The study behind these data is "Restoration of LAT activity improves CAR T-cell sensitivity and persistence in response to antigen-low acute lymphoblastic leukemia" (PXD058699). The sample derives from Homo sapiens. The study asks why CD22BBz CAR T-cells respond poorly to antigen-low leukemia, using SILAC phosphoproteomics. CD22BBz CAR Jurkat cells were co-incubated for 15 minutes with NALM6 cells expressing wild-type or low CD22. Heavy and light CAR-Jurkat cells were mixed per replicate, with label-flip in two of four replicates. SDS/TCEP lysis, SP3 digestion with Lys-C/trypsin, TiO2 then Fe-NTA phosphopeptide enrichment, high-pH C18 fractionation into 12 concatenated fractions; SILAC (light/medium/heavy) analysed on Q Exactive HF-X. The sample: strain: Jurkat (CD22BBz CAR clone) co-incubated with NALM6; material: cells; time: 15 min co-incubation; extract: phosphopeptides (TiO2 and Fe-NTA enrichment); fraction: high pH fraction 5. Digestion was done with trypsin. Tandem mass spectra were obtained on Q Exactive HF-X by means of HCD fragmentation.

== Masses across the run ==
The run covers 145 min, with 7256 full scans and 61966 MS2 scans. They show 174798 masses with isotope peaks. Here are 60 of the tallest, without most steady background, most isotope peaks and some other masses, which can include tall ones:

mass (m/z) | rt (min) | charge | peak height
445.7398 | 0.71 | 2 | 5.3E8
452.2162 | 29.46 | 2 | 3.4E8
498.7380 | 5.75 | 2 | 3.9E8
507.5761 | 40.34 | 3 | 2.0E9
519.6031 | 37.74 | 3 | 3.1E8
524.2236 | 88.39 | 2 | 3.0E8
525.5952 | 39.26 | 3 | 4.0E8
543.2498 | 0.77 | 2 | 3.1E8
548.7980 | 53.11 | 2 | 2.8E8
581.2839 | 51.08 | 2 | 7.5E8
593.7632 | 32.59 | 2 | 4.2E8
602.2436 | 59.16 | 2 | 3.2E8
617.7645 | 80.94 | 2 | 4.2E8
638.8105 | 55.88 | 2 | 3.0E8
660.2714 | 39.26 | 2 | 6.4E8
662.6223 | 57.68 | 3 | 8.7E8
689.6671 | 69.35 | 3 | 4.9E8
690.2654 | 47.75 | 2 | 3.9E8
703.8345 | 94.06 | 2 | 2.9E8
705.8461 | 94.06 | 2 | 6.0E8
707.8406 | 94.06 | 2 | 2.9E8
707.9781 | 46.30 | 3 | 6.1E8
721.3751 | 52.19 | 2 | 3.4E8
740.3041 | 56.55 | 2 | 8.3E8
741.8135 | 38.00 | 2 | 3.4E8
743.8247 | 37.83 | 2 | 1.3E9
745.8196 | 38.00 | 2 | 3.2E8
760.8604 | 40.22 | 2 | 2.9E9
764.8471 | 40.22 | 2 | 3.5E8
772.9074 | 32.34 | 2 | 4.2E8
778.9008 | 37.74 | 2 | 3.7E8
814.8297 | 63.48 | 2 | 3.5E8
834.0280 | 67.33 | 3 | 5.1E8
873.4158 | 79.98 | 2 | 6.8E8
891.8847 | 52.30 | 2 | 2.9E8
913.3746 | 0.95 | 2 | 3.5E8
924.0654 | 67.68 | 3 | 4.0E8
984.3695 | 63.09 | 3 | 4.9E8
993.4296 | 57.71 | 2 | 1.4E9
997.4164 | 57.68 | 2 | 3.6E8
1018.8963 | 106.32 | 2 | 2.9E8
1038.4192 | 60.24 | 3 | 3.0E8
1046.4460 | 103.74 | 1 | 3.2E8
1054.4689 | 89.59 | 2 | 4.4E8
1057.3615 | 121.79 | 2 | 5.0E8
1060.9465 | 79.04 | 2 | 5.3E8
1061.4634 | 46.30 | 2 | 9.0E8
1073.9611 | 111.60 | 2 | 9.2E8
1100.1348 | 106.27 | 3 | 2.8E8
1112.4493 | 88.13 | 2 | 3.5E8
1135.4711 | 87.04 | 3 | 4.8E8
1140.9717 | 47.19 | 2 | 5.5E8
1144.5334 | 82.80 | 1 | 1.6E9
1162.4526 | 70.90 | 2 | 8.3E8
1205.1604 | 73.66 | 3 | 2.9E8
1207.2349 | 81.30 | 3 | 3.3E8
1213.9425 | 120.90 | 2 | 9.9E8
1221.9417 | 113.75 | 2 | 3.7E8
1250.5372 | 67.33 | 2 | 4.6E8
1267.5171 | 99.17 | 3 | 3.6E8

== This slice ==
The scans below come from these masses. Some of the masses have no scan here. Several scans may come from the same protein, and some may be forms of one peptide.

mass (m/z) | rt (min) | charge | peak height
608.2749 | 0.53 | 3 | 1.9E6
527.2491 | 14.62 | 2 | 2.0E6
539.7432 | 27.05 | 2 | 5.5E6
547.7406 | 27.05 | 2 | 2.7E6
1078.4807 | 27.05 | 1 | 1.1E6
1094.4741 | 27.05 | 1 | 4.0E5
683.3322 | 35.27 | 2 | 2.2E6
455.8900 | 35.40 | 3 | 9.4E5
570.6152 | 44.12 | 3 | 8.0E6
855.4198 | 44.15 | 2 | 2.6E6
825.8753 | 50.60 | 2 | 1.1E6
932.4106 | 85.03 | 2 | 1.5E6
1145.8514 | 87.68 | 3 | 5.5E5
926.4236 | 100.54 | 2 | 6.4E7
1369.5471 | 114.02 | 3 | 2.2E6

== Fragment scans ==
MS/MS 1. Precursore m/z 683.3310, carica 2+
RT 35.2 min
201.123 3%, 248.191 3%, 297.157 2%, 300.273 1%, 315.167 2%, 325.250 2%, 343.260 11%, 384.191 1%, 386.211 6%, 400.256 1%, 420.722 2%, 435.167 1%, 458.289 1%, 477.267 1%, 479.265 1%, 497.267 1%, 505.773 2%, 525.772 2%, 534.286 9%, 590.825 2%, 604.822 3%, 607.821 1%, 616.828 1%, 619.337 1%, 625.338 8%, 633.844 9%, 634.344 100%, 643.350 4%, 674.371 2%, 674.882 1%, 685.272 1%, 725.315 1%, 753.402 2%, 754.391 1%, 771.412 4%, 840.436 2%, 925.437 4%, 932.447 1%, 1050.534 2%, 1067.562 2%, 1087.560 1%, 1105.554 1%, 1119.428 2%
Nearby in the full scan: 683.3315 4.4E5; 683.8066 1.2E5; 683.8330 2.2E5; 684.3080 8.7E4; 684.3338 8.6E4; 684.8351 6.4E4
Rank 1: SLGGIS(+79.97)PSEDR(+6.02)R(+6.02) (0.99)
Fragment annotation:
201.123 3% b(2), 248.191 3% unknown, 297.157 2% b(4)-H2O, 300.273 1% unknown, 315.167 2% b(4), 325.250 2% y(2)-H2O, 343.260 11% y(2), 384.191 1% unknown, 386.211 6% y(6)^2, 400.256 1% unknown, 420.722 2% y(7)-H3PO4^2, 435.167 1% int(GIS(+79.97)P), 458.289 1% y(3), 477.267 1% y(8)-H3PO4^2, 479.265 1% unknown, 497.267 1% b(6)-H3PO4, 505.773 2% y(9)-H3PO4^2, 525.772 2% unknown, 534.286 9% y(10)-H3PO4^2, 590.825 2% y(11)-H3PO4^2, 604.822 3% unknown, 607.821 1% unknown, 616.828 1% unknown, 619.337 1% unknown, 625.338 8% unknown, 633.844 9% unknown, 634.344 100% prec-H3PO4^2, 643.350 4% unknown, 674.371 2% y(5), 674.882 1% unknown, 685.272 1% unknown, 725.315 1% unknown, 753.402 2% y(6)-H2O, 754.391 1% y(6)-NH3, 771.412 4% y(6), 840.436 2% y(7)-H3PO4, 925.437 4% b(10)-H3PO4, 932.447 1% unknown, 1050.534 2% unknown, 1067.562 2% y(10)-H3PO4, 1087.560 1% b(11)-H3PO4, 1105.554 1% unknown, 1119.428 2% unknown

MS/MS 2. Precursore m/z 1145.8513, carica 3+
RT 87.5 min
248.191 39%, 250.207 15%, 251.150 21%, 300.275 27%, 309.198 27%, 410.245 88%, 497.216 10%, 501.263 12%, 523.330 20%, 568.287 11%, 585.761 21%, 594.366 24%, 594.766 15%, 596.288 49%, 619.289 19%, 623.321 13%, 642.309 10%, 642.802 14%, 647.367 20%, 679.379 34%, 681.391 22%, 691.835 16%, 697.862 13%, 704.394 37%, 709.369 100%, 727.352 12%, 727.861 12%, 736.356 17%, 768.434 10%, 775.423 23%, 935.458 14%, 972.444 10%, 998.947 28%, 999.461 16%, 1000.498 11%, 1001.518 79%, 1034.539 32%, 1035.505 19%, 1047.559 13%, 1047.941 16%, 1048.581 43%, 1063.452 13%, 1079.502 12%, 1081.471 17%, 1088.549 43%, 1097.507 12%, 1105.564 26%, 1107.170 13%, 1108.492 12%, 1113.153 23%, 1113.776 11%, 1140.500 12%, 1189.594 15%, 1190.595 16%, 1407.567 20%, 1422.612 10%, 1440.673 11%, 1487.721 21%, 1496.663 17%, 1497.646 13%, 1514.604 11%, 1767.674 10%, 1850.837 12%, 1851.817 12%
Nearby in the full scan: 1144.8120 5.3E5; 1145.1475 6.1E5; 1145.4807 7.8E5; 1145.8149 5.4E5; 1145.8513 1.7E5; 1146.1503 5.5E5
Rank 1: HLDMVLPEVASSC(+57.02)GPSTS(+79.97)PSNTSPEAGPSSQPK(+4.03) (0.55); or HLDMVLPEVASSC(+57.02)GPS(+79.97)TSPSNTSPEAGPSSQPK(+4.03) (0.15); or HLDMVLPEVAS(+79.97)SC(+57.02)GPSTSPSNTSPEAGPSSQPK(+4.03) (0.10); or HLDMVLPEVASSC(+57.02)GPST(+79.97)SPSNTSPEAGPSSQPK(+4.03) (0.10)
Fragment annotation (top candidate):
248.191 39% y(2), 250.207 15% unknown, 251.150 21% b(2), 300.275 27% unknown, 309.198 27% unknown, 410.245 88% unknown, 497.216 10% b(4), 501.263 12% y(10)^2, 523.330 20% unknown, 568.287 11% a(5), 585.761 21% unknown, 594.366 24% unknown, 594.766 15% unknown, 596.288 49% b(5), 619.289 19% unknown, 623.321 13% unknown, 642.309 10% unknown, 642.802 14% unknown, 647.367 20% y(6), 679.379 34% unknown, 681.391 22% unknown, 691.835 16% unknown, 697.862 13% unknown, 704.394 37% y(7), 709.369 100% b(6), 727.352 12% unknown, 727.861 12% unknown, 736.356 17% unknown, 768.434 10% unknown, 775.423 23% y(8), 935.458 14% b(8), 972.444 10% unknown, 998.947 28% y(20)^2, 999.461 16% unknown, 1000.498 11% unknown, 1001.518 79% y(10), 1034.539 32% b(9), 1035.505 19% unknown, 1047.559 13% unknown, 1047.941 16% unknown, 1048.581 43% unknown, 1063.452 13% unknown, 1079.502 12% unknown, 1081.471 17% unknown, 1088.549 43% y(11), 1097.507 12% unknown, 1105.564 26% b(10), 1107.170 13% unknown, 1108.492 12% unknown, 1113.153 23% unknown, 1113.776 11% unknown, 1140.500 12% unknown, 1189.594 15% y(12), 1190.595 16% y(12) isotope, 1407.567 20% unknown, 1422.612 10% unknown, 1440.673 11% unknown, 1487.721 21% y(15), 1496.663 17% b(14), 1497.646 13% unknown, 1514.604 11% unknown, 1767.674 10% unknown, 1850.837 12% b(18)-H3PO4, 1851.817 12% unknown

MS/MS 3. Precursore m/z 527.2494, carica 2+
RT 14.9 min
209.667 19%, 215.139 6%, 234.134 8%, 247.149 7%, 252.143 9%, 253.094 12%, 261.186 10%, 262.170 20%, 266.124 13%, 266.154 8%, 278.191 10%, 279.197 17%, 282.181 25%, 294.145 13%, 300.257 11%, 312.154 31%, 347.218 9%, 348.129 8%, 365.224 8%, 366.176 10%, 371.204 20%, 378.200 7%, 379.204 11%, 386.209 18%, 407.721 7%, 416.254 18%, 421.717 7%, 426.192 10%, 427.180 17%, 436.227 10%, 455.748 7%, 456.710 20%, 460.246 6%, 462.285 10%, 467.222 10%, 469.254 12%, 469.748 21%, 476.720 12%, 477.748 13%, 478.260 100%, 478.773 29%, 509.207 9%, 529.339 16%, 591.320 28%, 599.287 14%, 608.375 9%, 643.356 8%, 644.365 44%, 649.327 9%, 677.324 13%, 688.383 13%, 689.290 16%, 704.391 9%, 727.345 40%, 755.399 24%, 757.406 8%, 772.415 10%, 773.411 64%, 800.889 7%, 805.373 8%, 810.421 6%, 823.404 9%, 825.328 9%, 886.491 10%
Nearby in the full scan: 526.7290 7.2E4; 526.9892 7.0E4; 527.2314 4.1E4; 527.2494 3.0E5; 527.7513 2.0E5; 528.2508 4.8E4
Rank 1: S(+79.97)LEDLHQK(+4.03) (0.99)
Fragment annotation:
209.667 19% unknown, 215.139 6% unknown, 234.134 8% unknown, 247.149 7% unknown, 252.143 9% unknown, 253.094 12% a(2), 261.186 10% y(2)-H2O, 262.170 20% y(2)-NH3, 266.124 13% int(HQ), 266.154 8% unknown, 278.191 10% unknown, 279.197 17% y(2), 282.181 25% unknown, 294.145 13% unknown, 300.257 11% unknown, 312.154 31% b(3)-H3PO4, 347.218 9% unknown, 348.129 8% unknown, 365.224 8% unknown, 366.176 10% int(DLH), 371.204 20% unknown, 378.200 7% y(6)-H2O^2, 379.204 11% unknown, 386.209 18% unknown, 407.721 7% unknown, 416.254 18% y(3), 421.717 7% unknown, 426.192 10% unknown, 427.180 17% b(4)-H3PO4, 436.227 10% unknown, 455.748 7% unknown, 456.710 20% unknown, 460.246 6% unknown, 462.285 10% unknown, 467.222 10% unknown, 469.254 12% unknown, 469.748 21% unknown, 476.720 12% unknown, 477.748 13% unknown, 478.260 100% prec-H3PO4^2, 478.773 29% unknown, 509.207 9% unknown, 529.339 16% y(4), 591.320 28% unknown, 599.287 14% unknown, 608.375 9% unknown, 643.356 8% unknown, 644.365 44% y(5), 649.327 9% unknown, 677.324 13% b(6)-H3PO4, 688.383 13% unknown, 689.290 16% unknown, 704.391 9% unknown, 727.345 40% unknown, 755.399 24% y(6)-H2O, 757.406 8% unknown, 772.415 10% unknown, 773.411 64% y(6), 800.889 7% unknown, 805.373 8% unknown, 810.421 6% unknown, 823.404 9% unknown, 825.328 9% unknown, 886.491 10% y(7)

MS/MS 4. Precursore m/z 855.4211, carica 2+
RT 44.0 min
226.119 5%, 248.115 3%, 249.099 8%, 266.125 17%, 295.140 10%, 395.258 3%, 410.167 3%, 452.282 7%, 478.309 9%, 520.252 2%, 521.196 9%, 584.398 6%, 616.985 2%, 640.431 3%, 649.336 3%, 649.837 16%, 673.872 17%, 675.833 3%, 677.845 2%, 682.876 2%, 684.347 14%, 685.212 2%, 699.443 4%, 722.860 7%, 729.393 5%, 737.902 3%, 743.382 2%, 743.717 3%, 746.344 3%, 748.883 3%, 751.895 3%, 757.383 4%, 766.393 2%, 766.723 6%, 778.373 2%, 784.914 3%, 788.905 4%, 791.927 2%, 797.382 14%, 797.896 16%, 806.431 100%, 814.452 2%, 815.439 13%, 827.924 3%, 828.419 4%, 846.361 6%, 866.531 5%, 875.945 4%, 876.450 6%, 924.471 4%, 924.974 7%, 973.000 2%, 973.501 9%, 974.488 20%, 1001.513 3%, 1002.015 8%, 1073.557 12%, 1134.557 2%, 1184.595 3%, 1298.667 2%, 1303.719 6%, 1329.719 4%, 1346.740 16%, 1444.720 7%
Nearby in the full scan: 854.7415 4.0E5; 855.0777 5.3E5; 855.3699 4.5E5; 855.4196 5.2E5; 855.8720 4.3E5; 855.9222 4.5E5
Rank 1: HQPWQS(+79.97)PER(+6.02)PLSR(+6.02) (0.80)
Fragment annotation:
226.119 5% int(QP), 248.115 3% b(2)-H2O, 249.099 8% b(2)-NH3, 266.125 17% b(2), 295.140 10% unknown, 395.258 3% unknown, 410.167 3% unknown, 452.282 7% unknown, 478.309 9% y(4), 520.252 2% unknown, 521.196 9% unknown, 584.398 6% unknown, 616.985 2% unknown, 640.431 3% y(5), 649.336 3% unknown, 649.837 16% unknown, 673.872 17% y(11)-H3PO4^2, 675.833 3% unknown, 677.845 2% unknown, 682.876 2% unknown, 684.347 14% unknown, 685.212 2% unknown, 699.443 4% unknown, 722.860 7% y(11)^2, 729.393 5% unknown, 737.902 3% y(12)-H3PO4^2, 743.382 2% unknown, 743.717 3% unknown, 746.344 3% b(6)-H3PO4, 748.883 3% unknown, 751.895 3% unknown, 757.383 4% unknown, 766.393 2% unknown, 766.723 6% unknown, 778.373 2% y(12)-NH3^2, 784.914 3% unknown, 788.905 4% unknown, 791.927 2% unknown, 797.382 14% unknown, 797.896 16% unknown, 806.431 100% prec-H3PO4^2, 814.452 2% unknown, 815.439 13% unknown, 827.924 3% unknown, 828.419 4% unknown, 846.361 6% unknown, 866.531 5% y(7), 875.945 4% unknown, 876.450 6% unknown, 924.471 4% unknown, 924.974 7% unknown, 973.000 2% unknown, 973.501 9% unknown, 974.488 20% unknown, 1001.513 3% unknown, 1002.015 8% unknown, 1073.557 12% unknown, 1134.557 2% b(9)-H3PO4, 1184.595 3% unknown, 1298.667 2% unknown, 1303.719 6% unknown, 1329.719 4% unknown, 1346.740 16% y(11)-H3PO4, 1444.720 7% y(11)

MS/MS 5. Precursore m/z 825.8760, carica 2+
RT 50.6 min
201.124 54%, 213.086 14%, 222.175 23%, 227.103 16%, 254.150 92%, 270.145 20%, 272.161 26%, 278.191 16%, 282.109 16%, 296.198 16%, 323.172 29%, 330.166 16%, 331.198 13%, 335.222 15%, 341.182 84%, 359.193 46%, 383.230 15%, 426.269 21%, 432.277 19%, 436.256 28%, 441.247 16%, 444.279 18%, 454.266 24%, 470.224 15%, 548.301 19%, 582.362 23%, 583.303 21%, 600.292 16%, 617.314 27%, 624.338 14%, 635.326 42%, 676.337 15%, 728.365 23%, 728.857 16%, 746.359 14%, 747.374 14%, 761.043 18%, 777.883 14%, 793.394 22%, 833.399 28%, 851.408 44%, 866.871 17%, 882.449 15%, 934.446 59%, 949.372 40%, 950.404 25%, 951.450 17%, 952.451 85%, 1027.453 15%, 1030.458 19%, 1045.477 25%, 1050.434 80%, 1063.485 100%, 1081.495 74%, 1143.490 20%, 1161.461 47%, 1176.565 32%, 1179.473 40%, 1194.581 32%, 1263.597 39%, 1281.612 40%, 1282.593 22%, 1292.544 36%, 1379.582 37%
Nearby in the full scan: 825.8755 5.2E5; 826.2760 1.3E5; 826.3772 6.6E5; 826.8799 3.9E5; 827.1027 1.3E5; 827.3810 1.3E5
Rank 1: ASLSLETSESS(+79.97)QEAK(+4.03) (0.85); or ASLSLETSES(+79.97)SQEAK(+4.03) (0.15)
Fragment annotation (top candidate):
201.124 54% int(SL), 213.086 14% unknown, 222.175 23% y(2), 227.103 16% unknown, 254.150 92% b(3)-H2O, 270.145 20% unknown, 272.161 26% b(3), 278.191 16% unknown, 282.109 16% unknown, 296.198 16% unknown, 323.172 29% unknown, 330.166 16% int(SLE), 331.198 13% a(4), 335.222 15% unknown, 341.182 84% b(4)-H2O, 359.193 46% b(4), 383.230 15% unknown, 426.269 21% unknown, 432.277 19% unknown, 436.256 28% unknown, 441.247 16% unknown, 444.279 18% unknown, 454.266 24% b(5)-H2O, 470.224 15% unknown, 548.301 19% y(5)-H3PO4, 582.362 23% unknown, 583.303 21% b(6)-H2O, 600.292 16% unknown, 617.314 27% unknown, 624.338 14% unknown, 635.326 42% y(6)-H3PO4, 676.337 15% unknown, 728.365 23% unknown, 728.857 16% unknown, 746.359 14% unknown, 747.374 14% unknown, 761.043 18% unknown, 777.883 14% unknown, 793.394 22% unknown, 833.399 28% unknown, 851.408 44% y(8)-H3PO4, 866.871 17% unknown, 882.449 15% unknown, 934.446 59% unknown, 949.372 40% y(8), 950.404 25% unknown, 951.450 17% unknown, 952.451 85% y(9)-H3PO4, 1027.453 15% unknown, 1030.458 19% unknown, 1045.477 25% unknown, 1050.434 80% y(9), 1063.485 100% unknown, 1081.495 74% y(10)-H3PO4, 1143.490 20% unknown, 1161.461 47% y(10)-H2O, 1176.565 32% unknown, 1179.473 40% y(10), 1194.581 32% y(11)-H3PO4, 1263.597 39% unknown, 1281.612 40% y(12)-H3PO4, 1282.593 22% unknown, 1292.544 36% y(11), 1379.582 37% y(12)

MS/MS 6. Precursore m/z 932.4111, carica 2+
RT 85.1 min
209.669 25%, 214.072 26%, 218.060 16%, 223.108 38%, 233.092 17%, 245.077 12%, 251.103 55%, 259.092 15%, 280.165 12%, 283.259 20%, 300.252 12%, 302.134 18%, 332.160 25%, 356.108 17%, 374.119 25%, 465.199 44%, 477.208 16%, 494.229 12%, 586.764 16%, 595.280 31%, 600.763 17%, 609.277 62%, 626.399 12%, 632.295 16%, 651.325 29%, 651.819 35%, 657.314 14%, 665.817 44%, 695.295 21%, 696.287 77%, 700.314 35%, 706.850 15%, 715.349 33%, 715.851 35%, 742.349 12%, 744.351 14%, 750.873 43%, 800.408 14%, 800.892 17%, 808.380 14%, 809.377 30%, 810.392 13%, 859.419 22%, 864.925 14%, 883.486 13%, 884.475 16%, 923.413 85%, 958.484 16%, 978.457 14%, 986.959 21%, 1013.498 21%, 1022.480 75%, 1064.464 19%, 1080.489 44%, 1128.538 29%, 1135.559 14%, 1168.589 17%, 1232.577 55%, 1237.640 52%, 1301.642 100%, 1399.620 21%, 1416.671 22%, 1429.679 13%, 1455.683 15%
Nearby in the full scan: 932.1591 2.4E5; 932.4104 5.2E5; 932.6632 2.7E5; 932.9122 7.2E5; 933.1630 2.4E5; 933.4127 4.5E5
Rank 1: YSVDPS(+79.97)IVNISDEM(+15.99)AK (0.99)
Fragment annotation:
209.669 25% unknown, 214.072 26% unknown, 218.060 16% unknown, 223.108 38% a(2), 233.092 17% b(2)-H2O, 245.077 12% int(DE), 251.103 55% b(2), 259.092 15% unknown, 280.165 12% unknown, 283.259 20% unknown, 300.252 12% unknown, 302.134 18% int(SVD), 332.160 25% b(3)-H2O, 356.108 17% unknown, 374.119 25% unknown, 465.199 44% b(4), 477.208 16% int(PS(+79.97)IV), 494.229 12% y(4), 586.764 16% unknown, 595.280 31% unknown, 600.763 17% unknown, 609.277 62% unknown, 626.399 12% unknown, 632.295 16% unknown, 651.325 29% y(12)-H3PO4^2, 651.819 35% unknown, 657.314 14% unknown, 665.817 44% unknown, 695.295 21% unknown, 696.287 77% y(6), 700.314 35% y(12)^2, 706.850 15% unknown, 715.349 33% unknown, 715.851 35% unknown, 742.349 12% unknown, 744.351 14% b(7)-H3PO4, 750.873 43% unknown, 800.408 14% unknown, 800.892 17% unknown, 808.380 14% unknown, 809.377 30% y(7), 810.392 13% unknown, 859.419 22% y(8)-CH4SO, 864.925 14% unknown, 883.486 13% unknown, 884.475 16% unknown, 923.413 85% y(8), 958.484 16% y(9)-CH4SO, 978.457 14% unknown, 986.959 21% unknown, 1013.498 21% unknown, 1022.480 75% y(9), 1064.464 19% unknown, 1080.489 44% unknown, 1128.538 29% unknown, 1135.559 14% y(10), 1168.589 17% unknown, 1232.577 55% unknown, 1237.640 52% unknown, 1301.642 100% y(12)-H3PO4, 1399.620 21% y(12), 1416.671 22% y(13)-H3PO4, 1429.679 13% unknown, 1455.683 15% unknown

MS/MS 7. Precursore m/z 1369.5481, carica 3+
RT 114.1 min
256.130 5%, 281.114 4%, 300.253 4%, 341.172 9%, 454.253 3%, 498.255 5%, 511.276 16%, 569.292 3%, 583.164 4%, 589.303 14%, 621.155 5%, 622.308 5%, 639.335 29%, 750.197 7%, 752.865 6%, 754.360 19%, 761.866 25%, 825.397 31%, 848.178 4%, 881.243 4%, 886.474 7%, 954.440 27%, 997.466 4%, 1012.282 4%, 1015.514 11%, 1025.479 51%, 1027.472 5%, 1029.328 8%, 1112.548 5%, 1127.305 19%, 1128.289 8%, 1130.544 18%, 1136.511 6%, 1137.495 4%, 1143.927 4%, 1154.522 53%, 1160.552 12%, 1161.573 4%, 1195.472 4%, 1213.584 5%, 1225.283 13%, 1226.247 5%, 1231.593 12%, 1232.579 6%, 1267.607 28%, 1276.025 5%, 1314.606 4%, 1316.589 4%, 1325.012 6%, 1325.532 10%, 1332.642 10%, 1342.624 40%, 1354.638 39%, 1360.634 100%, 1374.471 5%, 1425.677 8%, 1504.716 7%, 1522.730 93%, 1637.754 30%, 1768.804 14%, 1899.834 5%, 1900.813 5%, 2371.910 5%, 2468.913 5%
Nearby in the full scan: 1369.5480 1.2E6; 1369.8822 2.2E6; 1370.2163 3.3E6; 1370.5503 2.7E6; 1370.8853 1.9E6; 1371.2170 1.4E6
Rank 1: EAPER(+6.02)PSLEDTEPS(+79.97)DS(+79.97)GDEMMDPASLEAEADQGLC(+57.02)R(+6.02) (0.99)
Fragment annotation:
256.130 5% int(PAS), 281.114 4% unknown, 300.253 4% unknown, 341.172 9% y(2), 454.253 3% y(3), 498.255 5% int(PASLE), 511.276 16% y(4), 569.292 3% int(PASLEA), 583.164 4% unknown, 589.303 14% b(5), 621.155 5% unknown, 622.308 5% y(5)-NH3, 639.335 29% y(5), 750.197 7% unknown, 752.865 6% y(14)-H2O^2, 754.360 19% y(6), 761.866 25% y(14)^2, 825.397 31% y(7), 848.178 4% unknown, 881.243 4% unknown, 886.474 7% b(8), 954.440 27% y(8), 997.466 4% unknown, 1012.282 4% unknown, 1015.514 11% b(9), 1025.479 51% y(9), 1027.472 5% unknown, 1029.328 8% unknown, 1112.548 5% unknown, 1127.305 19% unknown, 1128.289 8% unknown, 1130.544 18% b(10), 1136.511 6% y(10)-H2O, 1137.495 4% y(10)-NH3, 1143.927 4% unknown, 1154.522 53% y(10), 1160.552 12% unknown, 1161.573 4% unknown, 1195.472 4% unknown, 1213.584 5% b(11)-H2O, 1225.283 13% unknown, 1226.247 5% unknown, 1231.593 12% b(11), 1232.579 6% unknown, 1267.607 28% y(11), 1276.025 5% unknown, 1314.606 4% unknown, 1316.589 4% unknown, 1325.012 6% y(24)-H3PO4^2, 1325.532 10% unknown, 1332.642 10% a(12), 1342.624 40% b(12)-H2O, 1354.638 39% y(12), 1360.634 100% b(12), 1374.471 5% unknown, 1425.677 8% y(13), 1504.716 7% y(14)-H2O, 1522.730 93% y(14), 1637.754 30% y(15), 1768.804 14% y(16), 1899.834 5% y(17), 1900.813 5% unknown, 2371.910 5% b(21)-H3PO4, 2468.913 5% unknown

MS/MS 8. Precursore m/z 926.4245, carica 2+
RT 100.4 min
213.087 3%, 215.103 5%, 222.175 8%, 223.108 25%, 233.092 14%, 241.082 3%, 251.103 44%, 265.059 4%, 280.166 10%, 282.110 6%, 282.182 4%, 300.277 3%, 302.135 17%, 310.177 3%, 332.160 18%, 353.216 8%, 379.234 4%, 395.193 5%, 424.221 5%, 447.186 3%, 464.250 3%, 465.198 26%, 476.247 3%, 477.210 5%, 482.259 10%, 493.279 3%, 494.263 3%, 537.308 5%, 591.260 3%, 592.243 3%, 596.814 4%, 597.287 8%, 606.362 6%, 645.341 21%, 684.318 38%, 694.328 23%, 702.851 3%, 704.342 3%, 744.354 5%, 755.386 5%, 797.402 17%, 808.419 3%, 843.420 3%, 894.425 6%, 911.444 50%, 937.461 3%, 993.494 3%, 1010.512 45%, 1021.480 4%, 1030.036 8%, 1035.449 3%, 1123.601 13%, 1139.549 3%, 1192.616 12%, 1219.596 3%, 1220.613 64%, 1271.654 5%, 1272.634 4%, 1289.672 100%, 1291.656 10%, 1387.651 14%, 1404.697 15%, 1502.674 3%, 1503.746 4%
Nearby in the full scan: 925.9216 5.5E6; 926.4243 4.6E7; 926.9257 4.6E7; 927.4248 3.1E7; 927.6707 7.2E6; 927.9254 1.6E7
Against scan 6, this peptide measures about 11.97 Da lighter. The peaks in common include that scan's b(2) and b(4). Shifted by that mass: that scan's y(4) to 482.26, y(6) to 684.32, y(7) to 797.40, y(8) to 911.44, y(9) to 1010.51.
Rank 1: YSVDPS(+79.97)IVNISDEMAK(+4.03) (0.99)
Fragment annotation:
213.087 3% int(DP), 215.103 5% int(VD), 222.175 8% y(2), 223.108 25% a(2), 233.092 14% b(2)-H2O, 241.082 3% unknown, 251.103 44% b(2), 265.059 4% int(PS(+79.97)), 280.166 10% unknown, 282.110 6% unknown, 282.182 4% unknown, 300.277 3% unknown, 302.135 17% int(SVD), 310.177 3% unknown, 332.160 18% b(3)-H2O, 353.216 8% y(3), 379.234 4% unknown, 395.193 5% unknown, 424.221 5% unknown, 447.186 3% b(4)-H2O, 464.250 3% y(4)-H2O, 465.198 26% b(4), 476.247 3% unknown, 477.210 5% int(PS(+79.97)IV), 482.259 10% y(4), 493.279 3% unknown, 494.263 3% unknown, 537.308 5% unknown, 591.260 3% unknown, 592.243 3% unknown, 596.814 4% y(11)-H3PO4^2, 597.287 8% y(5), 606.362 6% unknown, 645.341 21% y(12)-H3PO4^2, 684.318 38% y(6), 694.328 23% y(12)^2, 702.851 3% y(13)-H3PO4^2, 704.342 3% int(PS(+79.97)IVNI), 744.354 5% b(7)-H3PO4, 755.386 5% unknown, 797.402 17% y(7), 808.419 3% unknown, 843.420 3% b(8)-H3PO4, 894.425 6% y(8)-NH3, 911.444 50% y(8), 937.461 3% unknown, 993.494 3% y(9)-NH3, 1010.512 45% y(9), 1021.480 4% unknown, 1030.036 8% unknown, 1035.449 3% unknown, 1123.601 13% y(10), 1139.549 3% unknown, 1192.616 12% y(11)-H3PO4, 1219.596 3% unknown, 1220.613 64% unknown, 1271.654 5% unknown, 1272.634 4% unknown, 1289.672 100% y(12)-H3PO4, 1291.656 10% unknown, 1387.651 14% y(12), 1404.697 15% y(13)-H3PO4, 1502.674 3% y(13), 1503.746 4% unknown

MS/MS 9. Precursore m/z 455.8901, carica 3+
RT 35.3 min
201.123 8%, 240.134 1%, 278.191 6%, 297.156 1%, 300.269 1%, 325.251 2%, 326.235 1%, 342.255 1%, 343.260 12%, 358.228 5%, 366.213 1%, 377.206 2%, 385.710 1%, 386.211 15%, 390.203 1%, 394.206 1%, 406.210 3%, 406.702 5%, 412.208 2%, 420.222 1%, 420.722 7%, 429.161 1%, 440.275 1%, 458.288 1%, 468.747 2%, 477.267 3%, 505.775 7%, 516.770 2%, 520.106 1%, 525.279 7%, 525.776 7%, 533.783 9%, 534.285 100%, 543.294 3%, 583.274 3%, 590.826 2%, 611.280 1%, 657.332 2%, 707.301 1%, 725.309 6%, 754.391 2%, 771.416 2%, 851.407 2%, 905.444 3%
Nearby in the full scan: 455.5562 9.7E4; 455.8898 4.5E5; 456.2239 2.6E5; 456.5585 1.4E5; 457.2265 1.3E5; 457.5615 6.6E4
Same neutral mass as scan 1, in a different charge state and at about the same time. The peaks in common include that scan's b(2), y(2), y(3), y(6) and y(6)^2.
Rank 1: SLGGIS(+79.97)PSEDR(+6.02)R(+6.02) (0.99)
Fragment annotation:
201.123 8% b(2), 240.134 1% b(3)-H2O, 278.191 6% unknown, 297.156 1% b(4)-H2O, 300.269 1% unknown, 325.251 2% y(2)-H2O, 326.235 1% y(2)-NH3, 342.255 1% unknown, 343.260 12% y(2), 358.228 5% unknown, 366.213 1% unknown, 377.206 2% y(6)-H2O^2, 385.710 1% unknown, 386.211 15% y(6)^2, 390.203 1% unknown, 394.206 1% unknown, 406.210 3% unknown, 406.702 5% unknown, 412.208 2% unknown, 420.222 1% unknown, 420.722 7% y(7)-H3PO4^2, 429.161 1% int(PSED), 440.275 1% y(3)-H2O, 458.288 1% y(3), 468.747 2% unknown, 477.267 3% y(8)-H3PO4^2, 505.775 7% y(9)-H3PO4^2, 516.770 2% unknown, 520.106 1% unknown, 525.279 7% unknown, 525.776 7% unknown, 533.783 9% unknown, 534.285 100% y(10)-H3PO4^2, 543.294 3% unknown, 583.274 3% y(10)^2, 590.826 2% y(11)-H3PO4^2, 611.280 1% unknown, 657.332 2% y(5)-NH3, 707.301 1% unknown, 725.309 6% unknown, 754.391 2% y(6)-NH3, 771.416 2% y(6), 851.407 2% unknown, 905.444 3% unknown

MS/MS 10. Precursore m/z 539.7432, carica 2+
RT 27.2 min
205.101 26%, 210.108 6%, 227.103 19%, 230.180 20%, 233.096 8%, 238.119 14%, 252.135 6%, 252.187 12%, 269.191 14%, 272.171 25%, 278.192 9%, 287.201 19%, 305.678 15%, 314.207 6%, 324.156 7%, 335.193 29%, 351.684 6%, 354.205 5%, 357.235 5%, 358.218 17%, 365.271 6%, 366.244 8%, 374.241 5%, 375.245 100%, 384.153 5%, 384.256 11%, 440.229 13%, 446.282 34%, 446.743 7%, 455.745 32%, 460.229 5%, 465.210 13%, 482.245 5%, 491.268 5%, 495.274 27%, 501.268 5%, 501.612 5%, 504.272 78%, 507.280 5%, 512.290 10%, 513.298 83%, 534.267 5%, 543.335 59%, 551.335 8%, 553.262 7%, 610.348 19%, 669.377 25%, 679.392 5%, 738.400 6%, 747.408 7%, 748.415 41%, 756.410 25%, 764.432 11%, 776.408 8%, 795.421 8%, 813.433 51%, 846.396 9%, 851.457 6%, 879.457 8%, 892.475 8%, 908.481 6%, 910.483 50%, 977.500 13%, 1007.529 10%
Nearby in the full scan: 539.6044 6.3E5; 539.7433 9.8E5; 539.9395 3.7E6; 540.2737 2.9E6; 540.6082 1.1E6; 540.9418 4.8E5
Rank 1: TMS(+79.97)QGEITK(+4.03) (0.90)
Fragment annotation:
205.101 26% a(2), 210.108 6% unknown, 227.103 19% unknown, 230.180 20% unknown, 233.096 8% b(2), 238.119 14% unknown, 252.135 6% unknown, 252.187 12% y(2), 269.191 14% unknown, 272.171 25% unknown, 278.192 9% unknown, 287.201 19% unknown, 305.678 15% unknown, 314.207 6% unknown, 324.156 7% unknown, 335.193 29% unknown, 351.684 6% unknown, 354.205 5% unknown, 357.235 5% unknown, 358.218 17% unknown, 365.271 6% y(3), 366.244 8% unknown, 374.241 5% unknown, 375.245 100% unknown, 384.153 5% unknown, 384.256 11% unknown, 440.229 13% y(8)-H3PO4^2, 446.282 34% unknown, 446.743 7% unknown, 455.745 32% unknown, 460.229 5% unknown, 465.210 13% unknown, 482.245 5% unknown, 491.268 5% unknown, 495.274 27% unknown, 501.268 5% unknown, 501.612 5% unknown, 504.272 78% unknown, 507.280 5% unknown, 512.290 10% unknown, 513.298 83% unknown, 534.267 5% unknown, 543.335 59% unknown, 551.335 8% y(5), 553.262 7% unknown, 610.348 19% unknown, 669.377 25% unknown, 679.392 5% y(6), 738.400 6% unknown, 747.408 7% unknown, 748.415 41% y(7)-H3PO4, 756.410 25% unknown, 764.432 11% unknown, 776.408 8% unknown, 795.421 8% unknown, 813.433 51% unknown, 846.396 9% y(7), 851.457 6% unknown, 879.457 8% y(8)-H3PO4, 892.475 8% unknown, 908.481 6% unknown, 910.483 50% unknown, 977.500 13% unknown, 1007.529 10% unknown

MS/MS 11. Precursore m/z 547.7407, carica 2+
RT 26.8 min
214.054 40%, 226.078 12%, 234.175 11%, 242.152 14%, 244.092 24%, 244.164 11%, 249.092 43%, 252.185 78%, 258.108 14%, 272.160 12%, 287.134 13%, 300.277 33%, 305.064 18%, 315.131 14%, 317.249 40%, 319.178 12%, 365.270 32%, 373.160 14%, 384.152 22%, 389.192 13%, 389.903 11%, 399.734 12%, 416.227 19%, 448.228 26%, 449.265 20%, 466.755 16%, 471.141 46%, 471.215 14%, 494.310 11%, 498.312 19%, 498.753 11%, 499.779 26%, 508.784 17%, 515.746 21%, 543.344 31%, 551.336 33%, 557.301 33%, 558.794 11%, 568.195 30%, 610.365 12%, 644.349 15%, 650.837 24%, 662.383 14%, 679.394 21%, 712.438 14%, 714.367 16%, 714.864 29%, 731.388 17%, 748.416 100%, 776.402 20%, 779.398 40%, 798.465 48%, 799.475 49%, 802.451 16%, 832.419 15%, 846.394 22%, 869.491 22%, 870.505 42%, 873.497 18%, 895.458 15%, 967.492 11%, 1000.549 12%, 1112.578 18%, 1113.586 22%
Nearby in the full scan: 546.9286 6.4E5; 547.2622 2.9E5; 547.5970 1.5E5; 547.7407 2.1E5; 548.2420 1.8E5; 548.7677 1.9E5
Compared with scan 10, the neutral mass is about 15.99 Da heavier. Shared peaks include scan 10's y(2), y(3), y(5), y(6) and y(7). Moved by the same mass: that scan's b(2) to 249.09.
Rank 1: TM(+15.99)S(+79.97)QGEITK(+4.03) (0.99)
Fragment annotation:
214.054 40% unknown, 226.078 12% unknown, 234.175 11% y(2)-H2O, 242.152 14% unknown, 244.092 24% unknown, 244.164 11% unknown, 249.092 43% b(2), 252.185 78% y(2), 258.108 14% unknown, 272.160 12% unknown, 287.134 13% unknown, 300.277 33% unknown, 305.064 18% unknown, 315.131 14% int(QGE), 317.249 40% unknown, 319.178 12% unknown, 365.270 32% y(3), 373.160 14% unknown, 384.152 22% unknown, 389.192 13% unknown, 389.903 11% unknown, 399.734 12% unknown, 416.227 19% unknown, 448.228 26% y(8)-H3PO4^2, 449.265 20% unknown, 466.755 16% unknown, 471.141 46% unknown, 471.215 14% unknown, 494.310 11% y(4), 498.312 19% unknown, 498.753 11% prec-H3PO4^2, 499.779 26% unknown, 508.784 17% unknown, 515.746 21% prec-CH4SO^2, 543.344 31% unknown, 551.336 33% y(5), 557.301 33% unknown, 558.794 11% unknown, 568.195 30% unknown, 610.365 12% unknown, 644.349 15% unknown, 650.837 24% unknown, 662.383 14% unknown, 679.394 21% y(6), 712.438 14% unknown, 714.367 16% unknown, 714.864 29% unknown, 731.388 17% unknown, 748.416 100% y(7)-H3PO4, 776.402 20% unknown, 779.398 40% unknown, 798.465 48% unknown, 799.475 49% unknown, 802.451 16% unknown, 832.419 15% unknown, 846.394 22% y(7), 869.491 22% unknown, 870.505 42% unknown, 873.497 18% unknown, 895.458 15% y(8)-H3PO4, 967.492 11% unknown, 1000.549 12% unknown, 1112.578 18% unknown, 1113.586 22% unknown

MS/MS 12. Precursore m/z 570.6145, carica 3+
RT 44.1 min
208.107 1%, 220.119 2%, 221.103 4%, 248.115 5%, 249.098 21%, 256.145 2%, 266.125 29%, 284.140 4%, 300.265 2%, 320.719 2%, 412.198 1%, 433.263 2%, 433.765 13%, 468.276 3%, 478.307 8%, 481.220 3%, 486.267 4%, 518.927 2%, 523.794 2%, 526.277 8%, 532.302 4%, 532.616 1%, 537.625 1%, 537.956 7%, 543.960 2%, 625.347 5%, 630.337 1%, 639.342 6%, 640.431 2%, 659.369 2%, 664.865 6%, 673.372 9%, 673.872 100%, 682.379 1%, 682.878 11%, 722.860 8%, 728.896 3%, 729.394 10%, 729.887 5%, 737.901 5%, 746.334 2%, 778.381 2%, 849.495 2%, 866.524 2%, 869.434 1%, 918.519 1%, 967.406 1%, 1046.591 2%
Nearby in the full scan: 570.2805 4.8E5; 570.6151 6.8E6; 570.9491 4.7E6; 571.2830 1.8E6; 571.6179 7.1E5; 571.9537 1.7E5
Rank 1: HQPWQS(+79.97)PER(+6.02)PLSR(+6.02) (0.99)
Fragment annotation:
208.107 1% unknown, 220.119 2% unknown, 221.103 4% unknown, 248.115 5% b(2)-H2O, 249.098 21% b(2)-NH3, 256.145 2% int(PW-CO), 266.125 29% b(2), 284.140 4% int(PW), 300.265 2% unknown, 320.719 2% y(5)^2, 412.198 1% int(QPW), 433.263 2% unknown, 433.765 13% y(7)^2, 468.276 3% y(8)-H3PO4^2, 478.307 8% y(4), 481.220 3% unknown, 486.267 4% unknown, 518.927 2% unknown, 523.794 2% unknown, 526.277 8% unknown, 532.302 4% y(9)-H3PO4^2, 532.616 1% unknown, 537.625 1% unknown, 537.956 7% prec-H3PO4^3, 543.960 2% unknown, 625.347 5% y(10)-H3PO4^2, 630.337 1% unknown, 639.342 6% unknown, 640.431 2% y(5), 659.369 2% unknown, 664.865 6% unknown, 673.372 9% unknown, 673.872 100% y(11)-H3PO4^2, 682.379 1% unknown, 682.878 11% unknown, 722.860 8% y(11)^2, 728.896 3% unknown, 729.394 10% unknown, 729.887 5% unknown, 737.901 5% y(12)-H3PO4^2, 746.334 2% b(6)-H3PO4, 778.381 2% y(12)-NH3^2, 849.495 2% y(7)-NH3, 866.524 2% y(7), 869.434 1% unknown, 918.519 1% unknown, 967.406 1% unknown, 1046.591 2% unknown

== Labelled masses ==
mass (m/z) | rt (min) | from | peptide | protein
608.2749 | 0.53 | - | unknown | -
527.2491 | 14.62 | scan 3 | S(+79.97)LEDLHQK(+4.03) | MYO9A
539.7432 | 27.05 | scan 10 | TMS(+79.97)QGEITK(+4.03) | MYO9A
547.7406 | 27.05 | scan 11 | TM(+15.99)S(+79.97)QGEITK(+4.03) | MYO9A
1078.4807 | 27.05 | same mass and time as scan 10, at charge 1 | TMS(+79.97)QGEITK(+4.03) | MYO9A
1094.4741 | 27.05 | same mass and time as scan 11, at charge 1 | TM(+15.99)S(+79.97)QGEITK(+4.03) | MYO9A
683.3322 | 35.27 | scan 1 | SLGGIS(+79.97)PSEDR(+6.02)R(+6.02) | MYO9A
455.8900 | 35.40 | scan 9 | SLGGIS(+79.97)PSEDR(+6.02)R(+6.02) | MYO9A
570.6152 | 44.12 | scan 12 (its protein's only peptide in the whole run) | HQPWQS(+79.97)PER(+6.02)PLSR(+6.02) | ELAC2 (rests on one peptide)
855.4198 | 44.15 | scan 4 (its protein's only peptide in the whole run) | HQPWQS(+79.97)PER(+6.02)PLSR(+6.02) (uncertain) | ELAC2, if the peptide is right (rests on one peptide)
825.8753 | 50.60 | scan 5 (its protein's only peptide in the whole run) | ASLSLETSESS(+79.97)QEAK(+4.03) (site uncertain) | IP6K1 (rests on one peptide)
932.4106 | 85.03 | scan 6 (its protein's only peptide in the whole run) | YSVDPS(+79.97)IVNISDEM(+15.99)AK | SLC4A7 (or a close relative) (rests on one peptide)
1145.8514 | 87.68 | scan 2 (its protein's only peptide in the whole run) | HLDMVLPEVASSC(+57.02)GPSTS(+79.97)PSNTSPEAGPSSQPK(+4.03) (site uncertain) | IP6K1 (rests on one peptide)
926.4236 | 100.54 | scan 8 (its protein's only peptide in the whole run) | YSVDPS(+79.97)IVNISDEMAK(+4.03) | SLC4A7 (or a close relative) (rests on one peptide)
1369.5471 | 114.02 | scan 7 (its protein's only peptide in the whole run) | EAPER(+6.02)PSLEDTEPS(+79.97)DS(+79.97)GDEMMDPASLEAEADQGLC(+57.02)R(+6.02) | NSMCE4A (rests on one peptide)

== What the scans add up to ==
- Scans 1, 3, 9, 10 and 11: 3 peptides of Unconventional myosin-IXa (MYO9A, B2RTY4). These scans cover residues 1258-1265, 1294-1305 and 1731-1739 of its 2548 residues.
- Scans 2 and 5: 2 peptides of Inositol hexakisphosphate kinase 1 (IP6K1, Q92551). These scans cover residues 136-150 and 360-392 of its 441 residues.